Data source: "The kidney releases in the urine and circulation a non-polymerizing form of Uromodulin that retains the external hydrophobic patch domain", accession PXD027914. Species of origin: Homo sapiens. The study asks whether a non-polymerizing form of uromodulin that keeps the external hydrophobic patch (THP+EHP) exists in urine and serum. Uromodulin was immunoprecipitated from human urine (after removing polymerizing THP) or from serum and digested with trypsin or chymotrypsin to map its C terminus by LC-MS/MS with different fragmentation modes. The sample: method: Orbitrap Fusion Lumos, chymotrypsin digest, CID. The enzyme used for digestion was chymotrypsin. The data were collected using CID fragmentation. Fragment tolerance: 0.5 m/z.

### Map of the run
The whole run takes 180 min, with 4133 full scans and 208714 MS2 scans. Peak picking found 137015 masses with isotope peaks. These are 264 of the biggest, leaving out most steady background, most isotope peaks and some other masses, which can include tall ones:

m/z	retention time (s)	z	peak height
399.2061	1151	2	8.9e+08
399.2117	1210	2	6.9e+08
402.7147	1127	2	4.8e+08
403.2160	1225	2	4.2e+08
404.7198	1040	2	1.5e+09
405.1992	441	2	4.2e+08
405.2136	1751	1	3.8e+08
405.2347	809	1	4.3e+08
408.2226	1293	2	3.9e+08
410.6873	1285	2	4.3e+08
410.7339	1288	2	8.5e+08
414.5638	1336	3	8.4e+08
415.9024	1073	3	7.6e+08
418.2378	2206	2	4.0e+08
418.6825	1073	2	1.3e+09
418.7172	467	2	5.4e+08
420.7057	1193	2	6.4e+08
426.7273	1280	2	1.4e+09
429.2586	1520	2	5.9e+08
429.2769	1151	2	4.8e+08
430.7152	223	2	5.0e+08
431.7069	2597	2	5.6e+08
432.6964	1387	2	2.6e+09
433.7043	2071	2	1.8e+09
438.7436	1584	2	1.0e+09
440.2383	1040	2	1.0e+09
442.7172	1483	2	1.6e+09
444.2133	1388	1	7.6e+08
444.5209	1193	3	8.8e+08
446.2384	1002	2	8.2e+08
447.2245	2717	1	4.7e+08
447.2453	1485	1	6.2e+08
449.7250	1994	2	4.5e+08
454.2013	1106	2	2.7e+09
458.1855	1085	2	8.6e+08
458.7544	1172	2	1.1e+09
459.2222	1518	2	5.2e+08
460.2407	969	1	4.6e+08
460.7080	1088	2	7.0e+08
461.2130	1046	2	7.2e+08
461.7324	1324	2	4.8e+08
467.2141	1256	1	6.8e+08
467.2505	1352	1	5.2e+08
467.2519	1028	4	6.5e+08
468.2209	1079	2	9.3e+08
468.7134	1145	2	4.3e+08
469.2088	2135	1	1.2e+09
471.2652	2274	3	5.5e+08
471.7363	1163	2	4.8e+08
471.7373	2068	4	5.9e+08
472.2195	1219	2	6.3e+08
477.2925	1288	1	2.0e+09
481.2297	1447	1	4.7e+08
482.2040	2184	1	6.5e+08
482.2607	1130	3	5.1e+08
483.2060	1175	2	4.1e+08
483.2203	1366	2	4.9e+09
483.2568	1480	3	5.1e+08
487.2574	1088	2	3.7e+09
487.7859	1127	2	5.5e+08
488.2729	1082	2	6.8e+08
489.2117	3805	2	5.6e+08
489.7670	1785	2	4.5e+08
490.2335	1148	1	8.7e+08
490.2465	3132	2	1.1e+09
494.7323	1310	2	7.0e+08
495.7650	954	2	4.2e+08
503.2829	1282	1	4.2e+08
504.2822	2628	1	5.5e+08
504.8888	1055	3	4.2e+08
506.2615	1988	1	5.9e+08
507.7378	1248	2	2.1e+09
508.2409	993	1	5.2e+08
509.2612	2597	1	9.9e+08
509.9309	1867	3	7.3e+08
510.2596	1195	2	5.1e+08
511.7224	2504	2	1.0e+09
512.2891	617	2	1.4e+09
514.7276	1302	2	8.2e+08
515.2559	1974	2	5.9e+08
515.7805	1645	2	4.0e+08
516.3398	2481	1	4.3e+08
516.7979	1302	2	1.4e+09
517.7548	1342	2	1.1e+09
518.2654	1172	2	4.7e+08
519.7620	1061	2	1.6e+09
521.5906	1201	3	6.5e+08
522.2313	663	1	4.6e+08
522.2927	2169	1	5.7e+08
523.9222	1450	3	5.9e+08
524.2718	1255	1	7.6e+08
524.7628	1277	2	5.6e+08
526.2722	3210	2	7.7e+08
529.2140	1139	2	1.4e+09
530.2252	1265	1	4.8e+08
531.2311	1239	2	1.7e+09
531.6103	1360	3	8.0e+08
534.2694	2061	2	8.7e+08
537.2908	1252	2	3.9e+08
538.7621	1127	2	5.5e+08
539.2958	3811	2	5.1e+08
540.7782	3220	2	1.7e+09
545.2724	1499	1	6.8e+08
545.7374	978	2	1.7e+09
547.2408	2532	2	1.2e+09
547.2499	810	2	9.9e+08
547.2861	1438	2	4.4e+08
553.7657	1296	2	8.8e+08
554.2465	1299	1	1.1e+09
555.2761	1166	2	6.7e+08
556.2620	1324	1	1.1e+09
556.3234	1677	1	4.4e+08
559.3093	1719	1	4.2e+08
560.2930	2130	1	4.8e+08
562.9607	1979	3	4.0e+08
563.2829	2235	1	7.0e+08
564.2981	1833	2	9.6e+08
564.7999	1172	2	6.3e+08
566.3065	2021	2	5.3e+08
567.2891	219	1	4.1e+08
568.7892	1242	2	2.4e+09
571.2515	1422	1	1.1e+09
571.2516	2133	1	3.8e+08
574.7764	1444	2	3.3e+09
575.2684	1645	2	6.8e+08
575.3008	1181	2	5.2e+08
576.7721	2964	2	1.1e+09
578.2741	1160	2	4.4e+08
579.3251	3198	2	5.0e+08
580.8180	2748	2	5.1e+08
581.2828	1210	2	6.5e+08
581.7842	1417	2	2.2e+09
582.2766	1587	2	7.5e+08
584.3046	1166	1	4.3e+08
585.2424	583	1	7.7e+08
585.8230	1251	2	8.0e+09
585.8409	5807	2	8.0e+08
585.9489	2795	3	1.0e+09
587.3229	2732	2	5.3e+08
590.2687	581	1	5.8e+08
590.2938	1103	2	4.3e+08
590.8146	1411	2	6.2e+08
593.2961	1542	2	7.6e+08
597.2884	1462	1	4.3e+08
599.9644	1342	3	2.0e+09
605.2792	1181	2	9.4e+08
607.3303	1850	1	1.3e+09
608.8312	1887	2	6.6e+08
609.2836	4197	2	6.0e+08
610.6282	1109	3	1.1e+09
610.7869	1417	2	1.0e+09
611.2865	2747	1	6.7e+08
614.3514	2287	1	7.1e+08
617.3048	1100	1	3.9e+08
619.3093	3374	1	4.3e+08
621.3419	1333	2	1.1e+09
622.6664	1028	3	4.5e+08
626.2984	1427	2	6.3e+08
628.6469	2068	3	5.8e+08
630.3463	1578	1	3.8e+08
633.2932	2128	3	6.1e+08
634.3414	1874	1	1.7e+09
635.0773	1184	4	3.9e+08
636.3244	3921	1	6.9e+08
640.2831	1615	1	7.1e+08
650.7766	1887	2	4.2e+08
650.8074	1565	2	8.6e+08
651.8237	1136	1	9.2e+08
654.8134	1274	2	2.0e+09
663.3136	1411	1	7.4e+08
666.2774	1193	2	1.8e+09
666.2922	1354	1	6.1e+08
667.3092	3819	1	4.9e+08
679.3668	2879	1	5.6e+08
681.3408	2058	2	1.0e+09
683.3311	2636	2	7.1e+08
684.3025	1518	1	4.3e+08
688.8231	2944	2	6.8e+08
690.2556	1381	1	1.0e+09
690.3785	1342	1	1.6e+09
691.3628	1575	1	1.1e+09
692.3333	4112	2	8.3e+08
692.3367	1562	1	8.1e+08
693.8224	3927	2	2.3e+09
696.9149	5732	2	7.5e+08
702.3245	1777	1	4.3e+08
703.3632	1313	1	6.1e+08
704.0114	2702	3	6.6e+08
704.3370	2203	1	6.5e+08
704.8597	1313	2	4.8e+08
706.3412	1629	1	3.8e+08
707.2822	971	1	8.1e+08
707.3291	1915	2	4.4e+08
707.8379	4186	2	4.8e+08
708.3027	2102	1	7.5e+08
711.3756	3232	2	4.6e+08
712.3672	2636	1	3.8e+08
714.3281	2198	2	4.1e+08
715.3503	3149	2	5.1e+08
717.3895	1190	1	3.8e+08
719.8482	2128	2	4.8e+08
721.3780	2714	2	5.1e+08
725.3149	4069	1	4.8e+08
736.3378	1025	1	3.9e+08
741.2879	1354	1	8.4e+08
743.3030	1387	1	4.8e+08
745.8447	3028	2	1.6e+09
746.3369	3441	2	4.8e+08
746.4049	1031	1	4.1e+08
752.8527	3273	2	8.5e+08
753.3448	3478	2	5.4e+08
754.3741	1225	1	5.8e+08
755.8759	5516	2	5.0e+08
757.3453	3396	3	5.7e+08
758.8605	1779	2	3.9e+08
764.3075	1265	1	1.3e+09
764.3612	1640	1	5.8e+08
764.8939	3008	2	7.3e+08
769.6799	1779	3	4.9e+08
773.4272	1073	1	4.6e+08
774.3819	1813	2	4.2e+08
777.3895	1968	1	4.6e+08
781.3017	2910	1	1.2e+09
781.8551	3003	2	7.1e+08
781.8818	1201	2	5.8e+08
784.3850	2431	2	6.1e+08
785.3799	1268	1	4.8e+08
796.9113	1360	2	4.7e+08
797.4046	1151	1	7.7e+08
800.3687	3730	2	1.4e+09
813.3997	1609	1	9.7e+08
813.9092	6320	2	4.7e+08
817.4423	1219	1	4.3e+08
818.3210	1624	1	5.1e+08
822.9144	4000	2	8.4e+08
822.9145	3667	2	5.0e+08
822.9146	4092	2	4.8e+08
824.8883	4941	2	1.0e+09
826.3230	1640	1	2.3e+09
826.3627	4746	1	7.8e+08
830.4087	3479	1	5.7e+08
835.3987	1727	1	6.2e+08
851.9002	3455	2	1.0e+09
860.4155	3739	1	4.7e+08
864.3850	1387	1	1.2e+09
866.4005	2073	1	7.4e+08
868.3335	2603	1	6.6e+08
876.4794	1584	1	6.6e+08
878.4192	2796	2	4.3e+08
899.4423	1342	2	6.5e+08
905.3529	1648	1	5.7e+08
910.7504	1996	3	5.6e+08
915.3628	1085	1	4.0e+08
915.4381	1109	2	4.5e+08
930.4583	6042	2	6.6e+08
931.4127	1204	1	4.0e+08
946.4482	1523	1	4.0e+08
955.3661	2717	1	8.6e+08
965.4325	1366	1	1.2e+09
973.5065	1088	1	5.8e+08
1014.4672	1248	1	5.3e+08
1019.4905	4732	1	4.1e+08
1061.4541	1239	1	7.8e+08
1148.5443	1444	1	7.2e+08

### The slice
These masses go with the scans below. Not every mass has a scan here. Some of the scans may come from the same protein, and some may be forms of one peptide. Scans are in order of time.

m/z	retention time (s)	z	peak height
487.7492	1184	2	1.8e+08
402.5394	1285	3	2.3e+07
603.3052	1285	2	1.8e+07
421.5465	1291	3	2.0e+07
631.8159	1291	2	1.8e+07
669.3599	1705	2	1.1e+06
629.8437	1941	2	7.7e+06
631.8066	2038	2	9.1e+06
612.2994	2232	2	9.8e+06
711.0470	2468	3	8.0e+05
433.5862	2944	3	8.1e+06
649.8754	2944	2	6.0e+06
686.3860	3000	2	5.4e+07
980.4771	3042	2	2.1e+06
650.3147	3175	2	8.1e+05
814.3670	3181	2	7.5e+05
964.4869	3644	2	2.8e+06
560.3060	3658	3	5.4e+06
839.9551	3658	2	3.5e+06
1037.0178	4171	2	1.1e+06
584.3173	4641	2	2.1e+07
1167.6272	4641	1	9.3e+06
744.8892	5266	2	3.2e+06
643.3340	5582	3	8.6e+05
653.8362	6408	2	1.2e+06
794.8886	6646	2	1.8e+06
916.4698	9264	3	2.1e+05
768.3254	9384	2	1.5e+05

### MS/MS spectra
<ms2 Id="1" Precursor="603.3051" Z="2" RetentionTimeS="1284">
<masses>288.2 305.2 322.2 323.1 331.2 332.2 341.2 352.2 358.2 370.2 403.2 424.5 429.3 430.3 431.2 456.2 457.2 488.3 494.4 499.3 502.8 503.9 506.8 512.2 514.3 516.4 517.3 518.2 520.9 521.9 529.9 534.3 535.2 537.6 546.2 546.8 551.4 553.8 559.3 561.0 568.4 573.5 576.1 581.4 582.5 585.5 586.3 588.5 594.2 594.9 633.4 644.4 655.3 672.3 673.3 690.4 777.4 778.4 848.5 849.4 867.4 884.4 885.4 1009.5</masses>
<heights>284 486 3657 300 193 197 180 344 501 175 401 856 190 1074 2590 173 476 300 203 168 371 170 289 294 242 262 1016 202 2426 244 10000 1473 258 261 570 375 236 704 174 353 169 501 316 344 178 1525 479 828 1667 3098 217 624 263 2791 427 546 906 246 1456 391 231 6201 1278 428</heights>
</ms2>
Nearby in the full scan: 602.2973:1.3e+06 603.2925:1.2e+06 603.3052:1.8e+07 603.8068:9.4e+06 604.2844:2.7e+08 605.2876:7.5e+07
Annotated peaks:
305.2 y2-NH3
322.2 y2
341.2 b3-NH3
358.2 b3
429.3 b4
502.8 y9(2+)
517.3 y4-NH3
518.2 y4-NH3+i
520.9 b10(2+)
534.3 y4
535.2 y4+i
594.2 precursor-H2O(2+)
633.4 y5
644.4 a7
655.3 b7-NH3
672.3 b7
690.4 y6
777.4 y7
778.4 y7+i
848.5 y8
849.4 y8+i
867.4 b9-NH3
884.4 b9
885.4 b9+i
Ranking:
- SNRASGVPDRF: 0.99
Source protein: Immunoglobulin kappa variable 2D-28 (IGKV2D-28, P01615)

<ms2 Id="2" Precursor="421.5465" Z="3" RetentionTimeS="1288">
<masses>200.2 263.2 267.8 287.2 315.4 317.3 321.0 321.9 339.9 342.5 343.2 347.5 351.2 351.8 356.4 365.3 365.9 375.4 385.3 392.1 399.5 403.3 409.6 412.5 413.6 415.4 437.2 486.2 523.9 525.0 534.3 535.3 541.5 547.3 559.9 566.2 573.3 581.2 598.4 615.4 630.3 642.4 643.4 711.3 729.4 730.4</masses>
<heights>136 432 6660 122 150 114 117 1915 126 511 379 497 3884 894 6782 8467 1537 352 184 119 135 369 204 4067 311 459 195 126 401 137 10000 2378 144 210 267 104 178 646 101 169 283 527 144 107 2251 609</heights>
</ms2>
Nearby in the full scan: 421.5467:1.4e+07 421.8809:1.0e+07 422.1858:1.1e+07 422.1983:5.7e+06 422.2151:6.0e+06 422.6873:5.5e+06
Annotated peaks:
267.8 y4(2+)
356.4 b8-H2O(2+)
365.3 b8(2+)
534.3 y4
535.3 y4+i
559.9 y10(2+)
630.3 b7
729.4 b8
730.4 b8+i
Ranking:
- GSNRASGVPDRF: 0.99
Source protein: Immunoglobulin kappa variable 2D-28 (IGKV2D-28, P01615)

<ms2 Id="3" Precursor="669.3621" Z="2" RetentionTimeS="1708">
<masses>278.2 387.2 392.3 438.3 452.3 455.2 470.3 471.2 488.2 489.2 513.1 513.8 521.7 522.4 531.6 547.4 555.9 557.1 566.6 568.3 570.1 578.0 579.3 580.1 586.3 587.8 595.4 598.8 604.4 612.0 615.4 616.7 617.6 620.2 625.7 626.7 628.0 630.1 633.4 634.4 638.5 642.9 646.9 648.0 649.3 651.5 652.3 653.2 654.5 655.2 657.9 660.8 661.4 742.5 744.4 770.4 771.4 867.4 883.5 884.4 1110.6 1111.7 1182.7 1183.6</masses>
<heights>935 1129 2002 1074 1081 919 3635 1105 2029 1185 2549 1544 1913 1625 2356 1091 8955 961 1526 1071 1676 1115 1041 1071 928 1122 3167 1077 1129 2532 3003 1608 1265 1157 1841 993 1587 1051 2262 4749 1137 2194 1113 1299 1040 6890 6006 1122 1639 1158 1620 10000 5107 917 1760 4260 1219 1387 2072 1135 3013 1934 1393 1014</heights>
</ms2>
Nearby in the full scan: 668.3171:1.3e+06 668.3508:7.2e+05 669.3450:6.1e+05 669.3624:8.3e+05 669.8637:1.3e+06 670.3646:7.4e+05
Annotated peaks:
438.3 b4-NH3
455.2 b4
555.9 y10(2+)
568.3 b5
660.8 precursor-H2O(2+)
770.4 y7
771.4 y7+i
883.5 y8
884.4 y8+i
1110.6 y10
1182.7 b11
1183.6 b11+i
Ranking:
- NINLLGTKEQAH: 0.99
Source protein: Formimidoyltransferase-cyclodeaminase (FTCD, O95954)

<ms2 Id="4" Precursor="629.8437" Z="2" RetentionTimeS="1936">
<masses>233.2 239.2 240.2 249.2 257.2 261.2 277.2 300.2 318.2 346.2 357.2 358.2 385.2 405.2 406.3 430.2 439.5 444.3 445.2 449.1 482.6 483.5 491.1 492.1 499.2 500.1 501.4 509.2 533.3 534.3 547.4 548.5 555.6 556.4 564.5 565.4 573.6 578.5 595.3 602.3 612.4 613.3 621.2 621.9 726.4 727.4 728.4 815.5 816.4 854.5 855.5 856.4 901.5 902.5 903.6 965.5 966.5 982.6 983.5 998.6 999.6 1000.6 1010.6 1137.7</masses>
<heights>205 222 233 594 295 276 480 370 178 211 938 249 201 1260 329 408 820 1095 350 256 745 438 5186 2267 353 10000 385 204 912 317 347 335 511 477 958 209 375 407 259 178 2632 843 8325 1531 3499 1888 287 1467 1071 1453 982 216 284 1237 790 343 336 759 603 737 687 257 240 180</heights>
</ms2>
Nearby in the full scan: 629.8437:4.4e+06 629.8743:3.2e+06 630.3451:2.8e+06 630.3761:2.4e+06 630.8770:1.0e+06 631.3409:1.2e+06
Annotated peaks:
249.2 a2
277.2 b2
357.2 y3
358.2 y3+i
405.2 b3
406.3 b3+i
444.3 y4
445.2 y4+i
500.1 b9(2+)
533.3 b4
534.3 b4+i
564.5 b10(2+)
602.3 a5
612.4 b5-H2O
613.3 b5-H2O+i
621.2 precursor-H2O(2+)
726.4 y7
727.4 y7+i
815.5 b7
854.5 y8
855.5 y8+i
902.5 b8
903.6 b8+i
965.5 y9-NH3
999.6 b9
1000.6 b9+i
Ranking:
- YLQKPGQSPQL: 0.99
Source protein: Immunoglobulin kappa variable 2D-28 (IGKV2D-28, P01615) (or a close relative)

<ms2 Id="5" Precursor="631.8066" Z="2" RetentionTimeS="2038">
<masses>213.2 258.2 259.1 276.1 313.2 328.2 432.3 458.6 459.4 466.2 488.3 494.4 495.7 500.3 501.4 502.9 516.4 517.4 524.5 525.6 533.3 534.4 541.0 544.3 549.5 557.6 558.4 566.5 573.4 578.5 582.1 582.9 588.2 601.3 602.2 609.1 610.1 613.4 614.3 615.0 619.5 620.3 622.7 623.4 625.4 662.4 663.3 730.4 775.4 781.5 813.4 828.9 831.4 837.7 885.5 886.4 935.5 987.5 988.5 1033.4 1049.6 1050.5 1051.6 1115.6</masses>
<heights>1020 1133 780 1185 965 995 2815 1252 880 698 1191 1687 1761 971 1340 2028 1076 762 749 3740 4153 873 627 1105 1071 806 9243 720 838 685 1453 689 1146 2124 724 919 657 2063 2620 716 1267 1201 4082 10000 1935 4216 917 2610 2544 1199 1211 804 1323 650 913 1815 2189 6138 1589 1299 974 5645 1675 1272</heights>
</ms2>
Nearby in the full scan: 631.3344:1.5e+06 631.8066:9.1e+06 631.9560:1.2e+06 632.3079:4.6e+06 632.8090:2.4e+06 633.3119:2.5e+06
Annotated peaks:
213.2 b2
258.2 y2-H2O
276.1 y2
328.2 b3
432.3 y3
488.3 b4
494.4 b8(2+)
525.6 y8(2+)
533.3 y4
534.4 y4+i
558.4 b9(2+)
601.3 b5
602.2 b5+i
622.7 precursor-H2O(2+)
662.4 y5
663.3 y5+i
730.4 b6
775.4 y6
813.4 b7-H2O
831.4 b7
935.5 y7
987.5 b8
988.5 b8+i
1033.4 y8-NH3
1050.5 y8
1051.6 y8+i
1115.6 b9
Ranking:
- VLDC(+57.02)LETRQE: 0.99
Source protein: Formimidoyltransferase-cyclodeaminase (FTCD, O95954)

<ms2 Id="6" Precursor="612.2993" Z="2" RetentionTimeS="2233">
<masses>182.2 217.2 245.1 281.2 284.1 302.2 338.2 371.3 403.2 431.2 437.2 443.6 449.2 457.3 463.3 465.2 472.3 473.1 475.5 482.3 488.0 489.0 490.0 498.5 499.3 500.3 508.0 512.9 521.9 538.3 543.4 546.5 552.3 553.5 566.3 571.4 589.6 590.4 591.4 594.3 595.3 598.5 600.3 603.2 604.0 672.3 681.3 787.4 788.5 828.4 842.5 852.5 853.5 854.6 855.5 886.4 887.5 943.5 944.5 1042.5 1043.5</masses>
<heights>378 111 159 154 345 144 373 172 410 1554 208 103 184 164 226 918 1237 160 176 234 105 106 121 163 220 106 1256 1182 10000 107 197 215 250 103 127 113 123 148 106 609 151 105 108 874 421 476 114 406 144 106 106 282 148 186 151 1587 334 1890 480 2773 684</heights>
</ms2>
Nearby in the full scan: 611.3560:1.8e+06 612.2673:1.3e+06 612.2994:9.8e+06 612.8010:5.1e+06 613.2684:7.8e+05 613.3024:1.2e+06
Annotated peaks:
182.2 y1
338.2 y3
437.2 y4
472.3 b4
512.9 b10-H2O(2+)
521.9 b10(2+)
552.3 y5
603.2 precursor-H2O(2+)
672.3 b6
787.4 b7
788.5 b7+i
886.4 b8
887.5 b8+i
943.5 b9
944.5 b9+i
1042.5 b10
1043.5 b10+i
Ranking:
- SRVEAEDVGVY: 0.99
Source protein: Immunoglobulin kappa variable 2D-28 (IGKV2D-28, P01615) (or a close relative)

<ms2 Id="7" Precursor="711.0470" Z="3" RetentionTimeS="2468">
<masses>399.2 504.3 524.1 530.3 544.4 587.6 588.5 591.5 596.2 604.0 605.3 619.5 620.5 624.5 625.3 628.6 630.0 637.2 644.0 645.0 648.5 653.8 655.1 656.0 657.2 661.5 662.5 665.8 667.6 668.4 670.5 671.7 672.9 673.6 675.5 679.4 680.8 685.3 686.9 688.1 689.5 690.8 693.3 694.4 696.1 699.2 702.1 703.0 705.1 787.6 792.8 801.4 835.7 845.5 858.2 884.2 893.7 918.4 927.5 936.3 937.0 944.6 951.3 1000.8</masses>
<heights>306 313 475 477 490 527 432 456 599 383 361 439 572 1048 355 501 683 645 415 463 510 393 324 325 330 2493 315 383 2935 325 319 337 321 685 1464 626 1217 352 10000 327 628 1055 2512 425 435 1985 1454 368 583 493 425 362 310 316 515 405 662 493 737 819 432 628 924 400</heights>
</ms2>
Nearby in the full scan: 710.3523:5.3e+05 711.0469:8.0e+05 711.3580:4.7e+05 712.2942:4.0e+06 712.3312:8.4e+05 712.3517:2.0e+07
Annotated peaks:
530.3 b5
667.6 b17(3+)
845.5 y7
936.3 b16(2+)
951.3 y16(2+)
Ranking:
- ETDAIQRTEELEEAKKKL: 0.99
Source protein: Myosin-2 (MYH2, Q9UKX2) (or a close relative)

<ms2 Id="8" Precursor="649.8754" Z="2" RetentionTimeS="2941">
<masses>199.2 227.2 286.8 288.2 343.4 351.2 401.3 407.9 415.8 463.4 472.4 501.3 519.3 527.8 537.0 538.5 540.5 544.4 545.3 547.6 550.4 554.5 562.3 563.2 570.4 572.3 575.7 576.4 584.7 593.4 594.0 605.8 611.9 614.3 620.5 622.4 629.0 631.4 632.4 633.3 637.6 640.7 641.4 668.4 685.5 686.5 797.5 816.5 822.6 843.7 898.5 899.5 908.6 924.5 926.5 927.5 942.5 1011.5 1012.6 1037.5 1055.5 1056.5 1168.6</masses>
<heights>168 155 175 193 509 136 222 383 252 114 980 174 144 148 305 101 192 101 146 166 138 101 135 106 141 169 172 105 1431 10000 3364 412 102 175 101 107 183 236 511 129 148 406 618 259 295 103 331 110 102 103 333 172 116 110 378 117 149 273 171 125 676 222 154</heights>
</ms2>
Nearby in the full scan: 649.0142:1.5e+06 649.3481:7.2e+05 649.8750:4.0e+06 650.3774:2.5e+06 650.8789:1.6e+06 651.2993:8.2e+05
Annotated peaks:
343.4 y5(2+)
401.3 y3
407.9 y6(2+)
472.4 y7(2+)
537.0 y8(2+)
584.7 b9(2+) or y9-H2O(2+)
593.4 y9(2+)
668.4 y5-NH3
685.5 y5
686.5 y5+i
797.5 y6-NH3
898.5 b7
899.5 b7+i
926.5 y7-NH3
927.5 y7-NH3+i
1011.5 b8
1012.6 b8+i
1055.5 y8-NH3
1056.5 y8-NH3+i
Ranking:
- ILEEEQRIRL: 0.99
Source protein: Formimidoyltransferase-cyclodeaminase (FTCD, O95954)

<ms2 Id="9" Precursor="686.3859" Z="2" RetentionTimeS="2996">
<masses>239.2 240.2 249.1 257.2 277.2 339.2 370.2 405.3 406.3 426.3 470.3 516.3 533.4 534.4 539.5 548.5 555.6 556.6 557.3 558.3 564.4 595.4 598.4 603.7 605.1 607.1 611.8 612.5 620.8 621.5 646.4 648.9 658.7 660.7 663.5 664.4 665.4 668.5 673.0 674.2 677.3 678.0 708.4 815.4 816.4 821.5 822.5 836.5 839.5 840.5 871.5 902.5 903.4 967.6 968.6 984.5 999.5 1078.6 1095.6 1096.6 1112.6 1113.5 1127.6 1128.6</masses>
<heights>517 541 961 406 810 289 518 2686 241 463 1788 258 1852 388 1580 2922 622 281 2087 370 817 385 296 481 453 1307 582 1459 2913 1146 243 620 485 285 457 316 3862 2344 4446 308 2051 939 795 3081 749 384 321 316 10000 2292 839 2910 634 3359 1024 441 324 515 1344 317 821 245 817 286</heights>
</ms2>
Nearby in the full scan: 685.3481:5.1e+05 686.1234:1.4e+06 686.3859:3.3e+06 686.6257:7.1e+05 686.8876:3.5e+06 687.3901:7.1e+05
Compared with scan 4, this peptide measures about 113.08 Da heavier. Shared peaks include scan 4's b2, b3, b4, b7, b8, b9 and b10(2+). Moved by the same mass: scan 4's y3 to 470.3 (y4 here), y4 to 557.3 (y5 here), y7 to 839.5 (y8 here), y8 to 967.6 (y9 here).
Annotated peaks:
249.1 a2
277.2 b2
405.3 b3
406.3 b3+i
470.3 y4
516.3 b4-NH3
533.4 b4
534.4 b4+i
539.5 y10-H2O(2+)
548.5 y10(2+)
557.3 y5
558.3 y5+i
564.4 b10(2+)
605.1 y11(2+)
620.8 b11(2+)
668.5 y6-NH3
677.3 precursor-H2O(2+)
815.4 b7
816.4 b7+i
821.5 y8-H2O
839.5 y8
840.5 y8+i
902.5 b8
903.4 b8+i
967.6 y9
968.6 y9+i
999.5 b9
1078.6 y10-NH3
1095.6 y10
1096.6 y10+i
1127.6 b10
1128.6 b10+i
Ranking:
- YLQKPGQSPQLL: 0.99
Source protein: Immunoglobulin kappa variable 2D-28 (IGKV2D-28, P01615) (or a close relative)

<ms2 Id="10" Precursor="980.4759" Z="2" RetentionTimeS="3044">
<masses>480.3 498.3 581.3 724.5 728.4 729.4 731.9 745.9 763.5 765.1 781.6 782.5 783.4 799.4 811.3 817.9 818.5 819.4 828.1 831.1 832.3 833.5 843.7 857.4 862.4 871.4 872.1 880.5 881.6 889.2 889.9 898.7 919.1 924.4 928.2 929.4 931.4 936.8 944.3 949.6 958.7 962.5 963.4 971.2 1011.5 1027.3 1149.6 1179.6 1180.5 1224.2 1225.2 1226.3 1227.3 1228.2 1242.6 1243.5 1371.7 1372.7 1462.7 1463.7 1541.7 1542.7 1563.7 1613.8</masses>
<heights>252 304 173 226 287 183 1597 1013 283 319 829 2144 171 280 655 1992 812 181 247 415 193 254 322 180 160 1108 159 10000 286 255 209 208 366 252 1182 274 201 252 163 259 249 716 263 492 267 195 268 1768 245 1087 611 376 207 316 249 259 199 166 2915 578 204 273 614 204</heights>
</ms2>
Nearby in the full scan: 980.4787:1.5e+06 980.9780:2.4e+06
Annotated peaks:
480.3 b5-H2O
498.3 b5
731.9 y14(2+)
763.5 b8-H2O
781.6 b8
782.5 y15(2+)
811.3 y7
871.4 y17-H2O(2+)
880.5 y17(2+)
924.4 y8
928.2 b18(2+) or y18-H2O(2+)
931.4 b10-H2O
949.6 b10
1011.5 y9
1149.6 b12
1179.6 y11
1180.5 y11+i
1462.7 y14
1463.7 y14+i
1563.7 y15
Ranking:
- SLPVTPGEPASISC(+57.02)RSSQS: 0.99
Source protein: Immunoglobulin kappa variable 2D-28 (IGKV2D-28, P01615) (or a close relative)

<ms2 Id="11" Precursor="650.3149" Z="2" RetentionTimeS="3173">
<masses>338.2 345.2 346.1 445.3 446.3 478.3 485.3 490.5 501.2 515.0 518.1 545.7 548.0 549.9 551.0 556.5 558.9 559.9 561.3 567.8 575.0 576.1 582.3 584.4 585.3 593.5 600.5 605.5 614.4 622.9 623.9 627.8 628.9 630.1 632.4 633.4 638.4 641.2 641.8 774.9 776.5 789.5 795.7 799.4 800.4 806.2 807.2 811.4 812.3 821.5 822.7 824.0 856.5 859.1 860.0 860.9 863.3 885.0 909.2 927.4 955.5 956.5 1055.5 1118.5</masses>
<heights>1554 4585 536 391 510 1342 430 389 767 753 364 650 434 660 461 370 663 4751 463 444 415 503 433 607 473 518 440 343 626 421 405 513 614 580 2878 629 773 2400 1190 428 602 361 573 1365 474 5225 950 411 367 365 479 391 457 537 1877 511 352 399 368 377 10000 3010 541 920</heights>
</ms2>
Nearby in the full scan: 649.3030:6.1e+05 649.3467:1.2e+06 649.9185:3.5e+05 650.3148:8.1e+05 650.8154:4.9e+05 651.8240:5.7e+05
Annotated peaks:
345.2 y2
478.3 b9(2+)
501.2 y4
559.9 b10(2+)
582.3 y5-H2O
585.3 b5
641.2 precursor-H2O(2+)
799.4 b7
800.4 b7+i
856.5 b8
955.5 b9
956.5 b9+i
1118.5 b10
Ranking:
- RVEAEDVGVYY: 0.99
Source protein: Immunoglobulin kappa variable 2D-28 (IGKV2D-28, P01615) (or a close relative)

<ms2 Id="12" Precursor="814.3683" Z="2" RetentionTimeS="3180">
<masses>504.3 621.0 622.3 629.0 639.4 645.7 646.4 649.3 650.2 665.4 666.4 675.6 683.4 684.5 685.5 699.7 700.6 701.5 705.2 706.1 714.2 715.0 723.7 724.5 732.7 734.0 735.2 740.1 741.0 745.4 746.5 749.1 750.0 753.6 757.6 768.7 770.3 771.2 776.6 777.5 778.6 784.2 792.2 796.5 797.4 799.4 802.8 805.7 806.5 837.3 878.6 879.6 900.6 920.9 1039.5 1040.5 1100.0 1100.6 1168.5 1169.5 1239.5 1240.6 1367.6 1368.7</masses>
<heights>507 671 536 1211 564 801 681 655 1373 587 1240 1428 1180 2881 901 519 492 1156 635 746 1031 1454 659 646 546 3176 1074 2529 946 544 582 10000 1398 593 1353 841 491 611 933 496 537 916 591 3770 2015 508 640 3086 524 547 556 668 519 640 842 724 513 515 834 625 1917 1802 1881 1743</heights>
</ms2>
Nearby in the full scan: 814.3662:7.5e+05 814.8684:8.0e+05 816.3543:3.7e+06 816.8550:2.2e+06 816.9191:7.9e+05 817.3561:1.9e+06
Annotated peaks:
622.3 b5
684.5 b11(2+)
714.2 y11(2+)
745.4 y6
749.1 b12(2+)
805.7 precursor-H2O(2+)
1039.5 b8
1168.5 b9
1169.5 b9+i
1239.5 b10
1240.6 b10+i
1367.6 b11
1368.7 b11+i
Ranking:
- TVYEETC(+57.02)REAQEL: 0.99
Source protein: Formimidoyltransferase-cyclodeaminase (FTCD, O95954)

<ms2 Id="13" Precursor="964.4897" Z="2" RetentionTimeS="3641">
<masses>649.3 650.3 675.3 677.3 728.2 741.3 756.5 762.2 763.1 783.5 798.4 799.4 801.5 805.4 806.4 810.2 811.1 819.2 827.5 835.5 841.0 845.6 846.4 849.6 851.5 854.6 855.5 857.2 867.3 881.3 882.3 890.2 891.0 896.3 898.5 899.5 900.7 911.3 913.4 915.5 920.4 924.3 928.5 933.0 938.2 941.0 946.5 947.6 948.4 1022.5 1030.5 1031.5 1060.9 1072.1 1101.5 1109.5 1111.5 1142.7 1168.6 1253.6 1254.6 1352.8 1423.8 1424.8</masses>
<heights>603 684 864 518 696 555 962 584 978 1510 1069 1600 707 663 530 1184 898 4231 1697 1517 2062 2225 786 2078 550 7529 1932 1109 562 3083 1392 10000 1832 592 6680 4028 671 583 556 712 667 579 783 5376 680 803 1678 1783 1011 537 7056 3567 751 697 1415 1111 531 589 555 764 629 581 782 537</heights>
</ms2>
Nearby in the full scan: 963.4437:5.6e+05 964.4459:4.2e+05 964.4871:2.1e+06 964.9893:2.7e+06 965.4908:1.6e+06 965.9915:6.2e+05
Annotated peaks:
675.3 y8
728.2 a8
756.5 b8
762.2 y9
783.5 b19(2+)
799.4 a9
801.5 y10-H2O
810.2 b9-NH3
819.2 y10
827.5 b9
854.6 b21(2+)
890.2 b22(2+)
898.5 b10
899.5 b10+i
1030.5 y13
1031.5 y13+i
1101.5 y14
1109.5 b13
1253.6 b15
1254.6 b15+i
1352.8 b16
1423.8 b17
1424.8 b17+i
Ranking:
- VGEVGARSAAPGGGSVAAAAAAM: 0.99
Source protein: Formimidoyltransferase-cyclodeaminase (FTCD, O95954)

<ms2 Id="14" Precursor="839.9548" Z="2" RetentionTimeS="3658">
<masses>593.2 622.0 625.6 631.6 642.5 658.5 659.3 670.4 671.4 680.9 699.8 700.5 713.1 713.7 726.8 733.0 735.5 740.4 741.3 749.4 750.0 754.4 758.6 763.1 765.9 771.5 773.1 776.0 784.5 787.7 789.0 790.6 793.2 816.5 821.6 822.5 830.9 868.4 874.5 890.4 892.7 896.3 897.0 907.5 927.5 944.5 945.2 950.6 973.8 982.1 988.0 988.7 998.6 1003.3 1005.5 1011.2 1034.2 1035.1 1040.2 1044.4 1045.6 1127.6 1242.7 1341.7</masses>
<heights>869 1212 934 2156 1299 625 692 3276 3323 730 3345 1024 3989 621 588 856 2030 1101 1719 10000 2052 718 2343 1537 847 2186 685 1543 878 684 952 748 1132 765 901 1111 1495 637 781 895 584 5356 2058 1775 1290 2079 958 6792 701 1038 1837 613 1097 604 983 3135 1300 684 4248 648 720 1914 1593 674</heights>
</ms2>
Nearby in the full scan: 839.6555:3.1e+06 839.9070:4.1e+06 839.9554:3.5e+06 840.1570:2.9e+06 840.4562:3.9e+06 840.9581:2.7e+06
Against scan 6, the neutral mass is about 455.31 Da heavier. Shifted by that mass, divided by the ion's charge: scan 6's b4 to 927.5 (b8 here), b6 to 1127.6 (b10 here), b7 to 1242.7 (b11 here), b8 to 1341.7 (b12 here), b10(2+) to 749.4 (b14(2+) here).
Annotated peaks:
671.4 b12(2+) or a6
699.8 b13(2+) or b6
733.0 y13(2+)
749.4 b14(2+)
830.9 precursor-H2O(2+)
927.5 b8
998.6 b9
1127.6 b10
1242.7 b11
1341.7 b12
Ranking:
- TLKISRVEAEDVGVY: 0.98
Source protein: Immunoglobulin kappa variable 2D-28 (IGKV2D-28, P01615) (or a close relative)

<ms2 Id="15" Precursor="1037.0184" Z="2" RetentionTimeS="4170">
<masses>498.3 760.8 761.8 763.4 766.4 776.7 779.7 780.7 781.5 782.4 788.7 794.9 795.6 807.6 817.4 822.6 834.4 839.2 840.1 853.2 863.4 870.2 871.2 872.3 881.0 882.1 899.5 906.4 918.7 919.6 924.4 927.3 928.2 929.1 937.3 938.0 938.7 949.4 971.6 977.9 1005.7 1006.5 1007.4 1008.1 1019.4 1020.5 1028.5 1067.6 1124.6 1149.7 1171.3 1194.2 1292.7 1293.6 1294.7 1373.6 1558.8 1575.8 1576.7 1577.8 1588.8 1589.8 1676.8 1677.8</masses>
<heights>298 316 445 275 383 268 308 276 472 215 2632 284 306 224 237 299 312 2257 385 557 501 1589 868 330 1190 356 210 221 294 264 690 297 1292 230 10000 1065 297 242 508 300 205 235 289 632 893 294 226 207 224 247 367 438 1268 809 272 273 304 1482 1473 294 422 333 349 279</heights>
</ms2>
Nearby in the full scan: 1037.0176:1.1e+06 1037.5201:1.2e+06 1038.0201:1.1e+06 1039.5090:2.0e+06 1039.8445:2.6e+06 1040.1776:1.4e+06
Against scan 10, the neutral mass is about 113.08 Da heavier. The peaks in common include scan 10's b5, b8, b10 and b12. Shifted by that mass, divided by the ion's charge: that scan's y7 to 924.4 (y8 here), y9 to 1124.6 (y10 here), y11 to 1292.7 (y12 here), y14 to 1575.8 (y15 here), y14(2+) to 788.7 (y15(2+) here).
Annotated peaks:
498.3 b5
763.4 b8-H2O
781.5 b8
782.4 b8+i
788.7 y15(2+)
839.2 y16(2+)
906.4 y8-H2O
924.4 y8
928.2 b18(2+) or y18-H2O(2+)
937.3 y18(2+)
949.4 b10
1019.4 y9-H2O
1124.6 y10
1149.7 b12
1292.7 y12
1293.6 y12+i
1558.8 y15-NH3
1575.8 y15
1576.7 y15+i
1676.8 y16
1677.8 y16+i
Ranking:
- SLPVTPGEPASISC(+57.02)RSSQSL: 0.90
Source protein: Immunoglobulin kappa variable 2D-28 (IGKV2D-28, P01615) (or a close relative)

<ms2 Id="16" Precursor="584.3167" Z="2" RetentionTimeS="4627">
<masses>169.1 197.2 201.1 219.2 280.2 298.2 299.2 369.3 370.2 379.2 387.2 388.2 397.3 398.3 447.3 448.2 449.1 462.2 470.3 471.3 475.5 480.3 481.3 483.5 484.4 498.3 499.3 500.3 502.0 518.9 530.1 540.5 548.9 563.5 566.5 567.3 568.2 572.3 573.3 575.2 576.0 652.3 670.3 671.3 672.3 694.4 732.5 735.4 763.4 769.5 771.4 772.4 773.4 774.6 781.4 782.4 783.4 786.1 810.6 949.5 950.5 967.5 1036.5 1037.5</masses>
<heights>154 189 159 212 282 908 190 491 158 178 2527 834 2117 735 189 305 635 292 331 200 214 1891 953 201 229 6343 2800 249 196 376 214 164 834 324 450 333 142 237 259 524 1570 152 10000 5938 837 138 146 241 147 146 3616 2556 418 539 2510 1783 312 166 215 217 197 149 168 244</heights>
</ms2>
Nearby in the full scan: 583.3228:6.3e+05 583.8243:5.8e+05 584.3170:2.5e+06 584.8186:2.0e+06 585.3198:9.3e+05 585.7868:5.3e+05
Relative to scan 10, this peptide measures about 792.32 Da lighter. Recurring here: scan 10's b5 and b8. Shifted by that mass: that scan's y9 to 219.2 (y2 here), y11 to 387.2 (y4 here), y14 to 670.3 (y7 here), y15 to 771.4 (y8 here).
Annotated peaks:
219.2 y2
280.2 b3-H2O
298.2 b3
387.2 y4
388.2 y4+i
397.3 b4
398.3 b4+i
470.3 a5
480.3 b5-H2O
498.3 b5
499.3 b5+i
573.3 y6
670.3 y7
763.4 b8-H2O
771.4 y8
781.4 b8
1036.5 b11
Ranking:
- SLPVTPGEPASI: 0.99
Source protein: Immunoglobulin kappa variable 2D-28 (IGKV2D-28, P01615) (or a close relative)

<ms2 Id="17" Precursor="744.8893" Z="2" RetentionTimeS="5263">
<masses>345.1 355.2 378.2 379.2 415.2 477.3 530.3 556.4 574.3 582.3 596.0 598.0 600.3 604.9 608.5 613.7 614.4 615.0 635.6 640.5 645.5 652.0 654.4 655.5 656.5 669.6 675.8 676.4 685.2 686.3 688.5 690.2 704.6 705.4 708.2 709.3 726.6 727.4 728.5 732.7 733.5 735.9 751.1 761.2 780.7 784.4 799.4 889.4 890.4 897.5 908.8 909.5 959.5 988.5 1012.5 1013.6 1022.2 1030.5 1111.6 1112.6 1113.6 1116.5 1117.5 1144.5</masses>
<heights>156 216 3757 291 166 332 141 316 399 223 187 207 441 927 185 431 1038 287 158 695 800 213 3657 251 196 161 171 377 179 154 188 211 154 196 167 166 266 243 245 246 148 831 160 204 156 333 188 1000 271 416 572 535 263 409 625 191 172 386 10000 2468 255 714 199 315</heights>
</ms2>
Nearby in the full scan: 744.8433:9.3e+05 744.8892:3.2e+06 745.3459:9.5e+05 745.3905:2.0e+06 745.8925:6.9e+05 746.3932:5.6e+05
Annotated peaks:
378.2 y3
379.2 y3+i
477.3 y4
574.3 y5-H2O
604.9 b11(2+)
645.5 b12-H2O(2+)
654.4 b12(2+)
735.9 precursor-H2O(2+)
784.4 b7
897.5 b8
1012.5 b9
1013.6 b9+i
1111.6 b10
1112.6 b10+i
Ranking:
- GQRLAEELDVPVY: 0.99
Source protein: Formimidoyltransferase-cyclodeaminase (FTCD, O95954)

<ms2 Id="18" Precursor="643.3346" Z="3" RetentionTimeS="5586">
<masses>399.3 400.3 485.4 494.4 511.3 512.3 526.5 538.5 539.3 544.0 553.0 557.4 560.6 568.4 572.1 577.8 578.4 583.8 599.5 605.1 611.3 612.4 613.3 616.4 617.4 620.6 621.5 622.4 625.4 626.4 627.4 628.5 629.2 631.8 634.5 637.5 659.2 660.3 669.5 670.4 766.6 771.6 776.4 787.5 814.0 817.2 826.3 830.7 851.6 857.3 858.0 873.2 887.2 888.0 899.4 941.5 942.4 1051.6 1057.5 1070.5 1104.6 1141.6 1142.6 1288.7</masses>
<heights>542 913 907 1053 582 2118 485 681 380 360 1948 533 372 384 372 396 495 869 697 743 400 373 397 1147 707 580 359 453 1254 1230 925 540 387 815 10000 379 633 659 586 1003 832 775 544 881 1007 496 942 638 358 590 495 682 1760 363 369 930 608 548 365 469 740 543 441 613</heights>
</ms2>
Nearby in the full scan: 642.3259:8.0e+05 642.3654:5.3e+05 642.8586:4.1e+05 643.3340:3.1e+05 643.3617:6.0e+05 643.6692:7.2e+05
Annotated peaks:
485.4 y8-H2O(2+)
494.4 y8(2+)
512.3 y4
622.4 y5-H2O
766.6 b13(2+)
787.5 y6
826.3 b7
830.7 b14(2+)
887.2 b15(2+)
941.5 b8
942.4 b8+i
1070.5 b9
1141.6 b10
1142.6 b10+i
1288.7 b11
Ranking:
- INLRDITDEAFKDQIH: 0.99
Source protein: Formimidoyltransferase-cyclodeaminase (FTCD, O95954)

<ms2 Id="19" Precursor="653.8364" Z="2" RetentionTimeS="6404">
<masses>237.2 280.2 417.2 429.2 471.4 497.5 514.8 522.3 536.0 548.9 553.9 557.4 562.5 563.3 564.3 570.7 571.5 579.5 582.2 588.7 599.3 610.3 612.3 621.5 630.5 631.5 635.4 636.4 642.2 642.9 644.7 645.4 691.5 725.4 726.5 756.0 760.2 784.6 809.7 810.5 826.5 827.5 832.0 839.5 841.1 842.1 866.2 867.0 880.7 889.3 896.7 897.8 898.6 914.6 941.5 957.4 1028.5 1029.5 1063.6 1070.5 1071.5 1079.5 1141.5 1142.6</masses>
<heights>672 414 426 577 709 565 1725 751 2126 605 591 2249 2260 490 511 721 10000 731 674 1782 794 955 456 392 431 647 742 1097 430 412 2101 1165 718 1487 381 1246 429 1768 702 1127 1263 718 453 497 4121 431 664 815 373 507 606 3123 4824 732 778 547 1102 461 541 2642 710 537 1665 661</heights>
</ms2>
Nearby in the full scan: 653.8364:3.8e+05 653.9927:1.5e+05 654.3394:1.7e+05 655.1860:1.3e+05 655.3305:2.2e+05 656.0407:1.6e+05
Against scan 18, the neutral mass is about 621.32 Da lighter. Shared peaks include scan 18's b7, b8, b9 and b10.
Annotated peaks:
237.2 y2
497.5 b4
536.0 b9(2+)
564.3 y5-H2O
571.5 b10(2+)
582.2 y5
612.3 b5
644.7 precursor-H2O(2+)
725.4 b6
726.5 b6+i
810.5 y7
826.5 b7
827.5 b7+i
941.5 b8
1070.5 b9
1071.5 b9+i
1079.5 y9
1141.5 b10
1142.6 b10+i
Ranking:
- INLRDITDEAF: 0.99
Source protein: Formimidoyltransferase-cyclodeaminase (FTCD, O95954)

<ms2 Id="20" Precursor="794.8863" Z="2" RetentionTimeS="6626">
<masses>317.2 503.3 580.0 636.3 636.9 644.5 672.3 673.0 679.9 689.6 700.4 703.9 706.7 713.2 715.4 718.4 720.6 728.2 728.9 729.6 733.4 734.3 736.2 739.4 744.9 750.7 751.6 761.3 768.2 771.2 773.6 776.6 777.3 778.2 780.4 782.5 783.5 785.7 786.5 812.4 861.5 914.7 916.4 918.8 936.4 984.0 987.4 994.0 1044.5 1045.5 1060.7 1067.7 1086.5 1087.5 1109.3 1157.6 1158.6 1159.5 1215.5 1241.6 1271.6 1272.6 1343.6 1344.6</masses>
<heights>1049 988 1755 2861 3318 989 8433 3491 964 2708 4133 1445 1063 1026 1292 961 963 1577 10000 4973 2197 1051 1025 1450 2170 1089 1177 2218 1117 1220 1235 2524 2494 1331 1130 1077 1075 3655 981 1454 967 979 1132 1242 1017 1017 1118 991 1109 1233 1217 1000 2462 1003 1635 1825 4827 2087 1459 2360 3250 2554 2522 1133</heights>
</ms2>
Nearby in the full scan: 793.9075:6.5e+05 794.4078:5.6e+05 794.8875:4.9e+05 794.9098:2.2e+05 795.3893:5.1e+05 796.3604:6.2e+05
Annotated peaks:
317.2 y3
503.3 y5
728.2 b7
785.7 precursor-H2O(2+)
861.5 y8
987.4 b9
1086.5 b10
1087.5 y10
1215.5 b11
1241.6 y12
1343.6 b13
1344.6 b13+i
Ranking:
- TFVGPPEC(+57.02)VVEGALN: 0.90
Source protein: Formimidoyltransferase-cyclodeaminase (FTCD, O95954)

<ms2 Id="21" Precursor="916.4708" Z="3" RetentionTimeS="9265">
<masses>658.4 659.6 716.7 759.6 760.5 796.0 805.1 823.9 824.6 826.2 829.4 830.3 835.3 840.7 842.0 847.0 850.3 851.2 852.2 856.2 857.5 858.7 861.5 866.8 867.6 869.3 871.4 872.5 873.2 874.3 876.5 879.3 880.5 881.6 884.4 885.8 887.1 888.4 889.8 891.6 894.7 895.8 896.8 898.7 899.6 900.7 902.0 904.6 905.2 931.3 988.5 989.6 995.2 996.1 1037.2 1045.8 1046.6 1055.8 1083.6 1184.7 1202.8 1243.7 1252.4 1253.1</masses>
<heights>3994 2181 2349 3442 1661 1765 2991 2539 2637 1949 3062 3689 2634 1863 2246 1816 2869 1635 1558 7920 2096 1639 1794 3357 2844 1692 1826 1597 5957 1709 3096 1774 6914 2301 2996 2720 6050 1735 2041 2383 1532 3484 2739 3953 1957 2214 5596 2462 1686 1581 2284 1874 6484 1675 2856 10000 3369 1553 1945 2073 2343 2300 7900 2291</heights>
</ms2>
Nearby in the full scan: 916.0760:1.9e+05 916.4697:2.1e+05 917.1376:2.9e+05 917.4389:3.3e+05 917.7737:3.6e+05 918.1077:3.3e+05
Annotated peaks:
658.4 y6
659.6 y6+i
716.7 b13(2+)
759.6 y7
760.5 y7+i
823.9 b16(2+)
880.5 b17(2+)
931.3 b18(2+)
988.5 y9
995.2 b19(2+)
1045.8 b20(2+)
1083.6 y10-H2O
1202.8 b23(2+)
1252.4 b24(2+)
Ranking:
- FSEGKNQEVIDAISGAITQTPGC(+57.02)VLL: 0.90
Source protein: Formimidoyltransferase-cyclodeaminase (FTCD, O95954)

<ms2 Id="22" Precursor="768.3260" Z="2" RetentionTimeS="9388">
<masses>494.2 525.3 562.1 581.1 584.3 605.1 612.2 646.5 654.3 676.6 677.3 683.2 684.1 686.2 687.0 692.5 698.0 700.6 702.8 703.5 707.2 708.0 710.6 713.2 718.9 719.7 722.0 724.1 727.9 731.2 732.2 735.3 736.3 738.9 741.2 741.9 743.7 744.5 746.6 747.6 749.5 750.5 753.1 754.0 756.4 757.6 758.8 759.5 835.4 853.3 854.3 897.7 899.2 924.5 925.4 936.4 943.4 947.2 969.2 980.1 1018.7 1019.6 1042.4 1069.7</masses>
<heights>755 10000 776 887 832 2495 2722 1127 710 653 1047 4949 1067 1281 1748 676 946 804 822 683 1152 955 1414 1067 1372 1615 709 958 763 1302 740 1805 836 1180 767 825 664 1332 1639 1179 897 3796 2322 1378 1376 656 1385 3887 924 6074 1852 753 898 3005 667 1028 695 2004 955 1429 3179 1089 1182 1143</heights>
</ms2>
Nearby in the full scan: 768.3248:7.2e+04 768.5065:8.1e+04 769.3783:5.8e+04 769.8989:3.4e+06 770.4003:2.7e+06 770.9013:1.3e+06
Annotated peaks:
494.2 y5
584.3 a5
612.2 b5
683.2 b6
684.1 b6+i
756.4 y7
757.6 y7+i
759.5 precursor-H2O(2+)
853.3 y8
854.3 y8+i
924.5 y9
925.4 y9+i
1042.4 b9
Ranking:
- (-17.03)-QQADWAPDFGPSSF: 0.90
Source protein: Formimidoyltransferase-cyclodeaminase (FTCD, O95954)

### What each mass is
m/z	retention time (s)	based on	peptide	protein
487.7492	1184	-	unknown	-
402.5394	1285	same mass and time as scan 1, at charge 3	SNRASGVPDRF	IGKV2D-28
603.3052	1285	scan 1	SNRASGVPDRF	IGKV2D-28
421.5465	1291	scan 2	GSNRASGVPDRF	IGKV2D-28
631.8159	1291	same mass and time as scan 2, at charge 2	GSNRASGVPDRF	IGKV2D-28
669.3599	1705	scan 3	NINLLGTKEQAH	FTCD
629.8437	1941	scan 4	YLQKPGQSPQL	IGKV2D-28 (or a close relative)
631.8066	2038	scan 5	VLDC(+57.02)LETRQE	FTCD
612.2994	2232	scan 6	SRVEAEDVGVY	IGKV2D-28 (or a close relative)
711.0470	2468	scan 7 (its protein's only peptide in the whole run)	ETDAIQRTEELEEAKKKL	MYH2 (or a close relative) (rests on one peptide)
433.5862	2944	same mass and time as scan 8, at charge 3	ILEEEQRIRL	FTCD
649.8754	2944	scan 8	ILEEEQRIRL	FTCD
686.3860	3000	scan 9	YLQKPGQSPQLL	IGKV2D-28 (or a close relative)
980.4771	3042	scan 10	SLPVTPGEPASISC(+57.02)RSSQS	IGKV2D-28 (or a close relative)
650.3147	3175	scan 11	RVEAEDVGVYY	IGKV2D-28 (or a close relative)
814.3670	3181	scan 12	TVYEETC(+57.02)REAQEL	FTCD
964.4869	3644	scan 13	VGEVGARSAAPGGGSVAAAAAAM	FTCD
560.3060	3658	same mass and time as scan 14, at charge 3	TLKISRVEAEDVGVY	IGKV2D-28 (or a close relative)
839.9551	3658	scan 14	TLKISRVEAEDVGVY	IGKV2D-28 (or a close relative)
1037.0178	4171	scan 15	SLPVTPGEPASISC(+57.02)RSSQSL	IGKV2D-28 (or a close relative)
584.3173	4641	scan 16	SLPVTPGEPASI	IGKV2D-28 (or a close relative)
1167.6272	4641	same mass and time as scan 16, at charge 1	SLPVTPGEPASI	IGKV2D-28 (or a close relative)
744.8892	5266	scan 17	GQRLAEELDVPVY	FTCD
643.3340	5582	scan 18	INLRDITDEAFKDQIH	FTCD
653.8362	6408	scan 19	INLRDITDEAF	FTCD
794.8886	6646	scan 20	TFVGPPEC(+57.02)VVEGALN	FTCD
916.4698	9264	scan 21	FSEGKNQEVIDAISGAITQTPGC(+57.02)VLL	FTCD
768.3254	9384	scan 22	(-17.03)-QQADWAPDFGPSSF	FTCD

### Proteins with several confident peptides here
- Scans 1, 2, 4, 6, 9, 10, 11, 14, 15 and 16: 10 peptides of Immunoglobulin kappa variable 2D-28 (IGKV2D-28, P01615). These scans cover residues 30-49, 61-72, 76-87 and 97-112 of its 120 residues. 8 of the peptides could also come from a close relative.
- Scans 3, 5, 8, 12, 13, 17, 18, 19, 20, 21 and 22: 11 peptides of Formimidoyltransferase-cyclodeaminase (FTCD, O95954). These scans cover residues 11-36, 50-64, 112-124, 154-167, 186-197, 248-260, 293-302, 344-366, 500-515 and 532-541 of its 541 residues.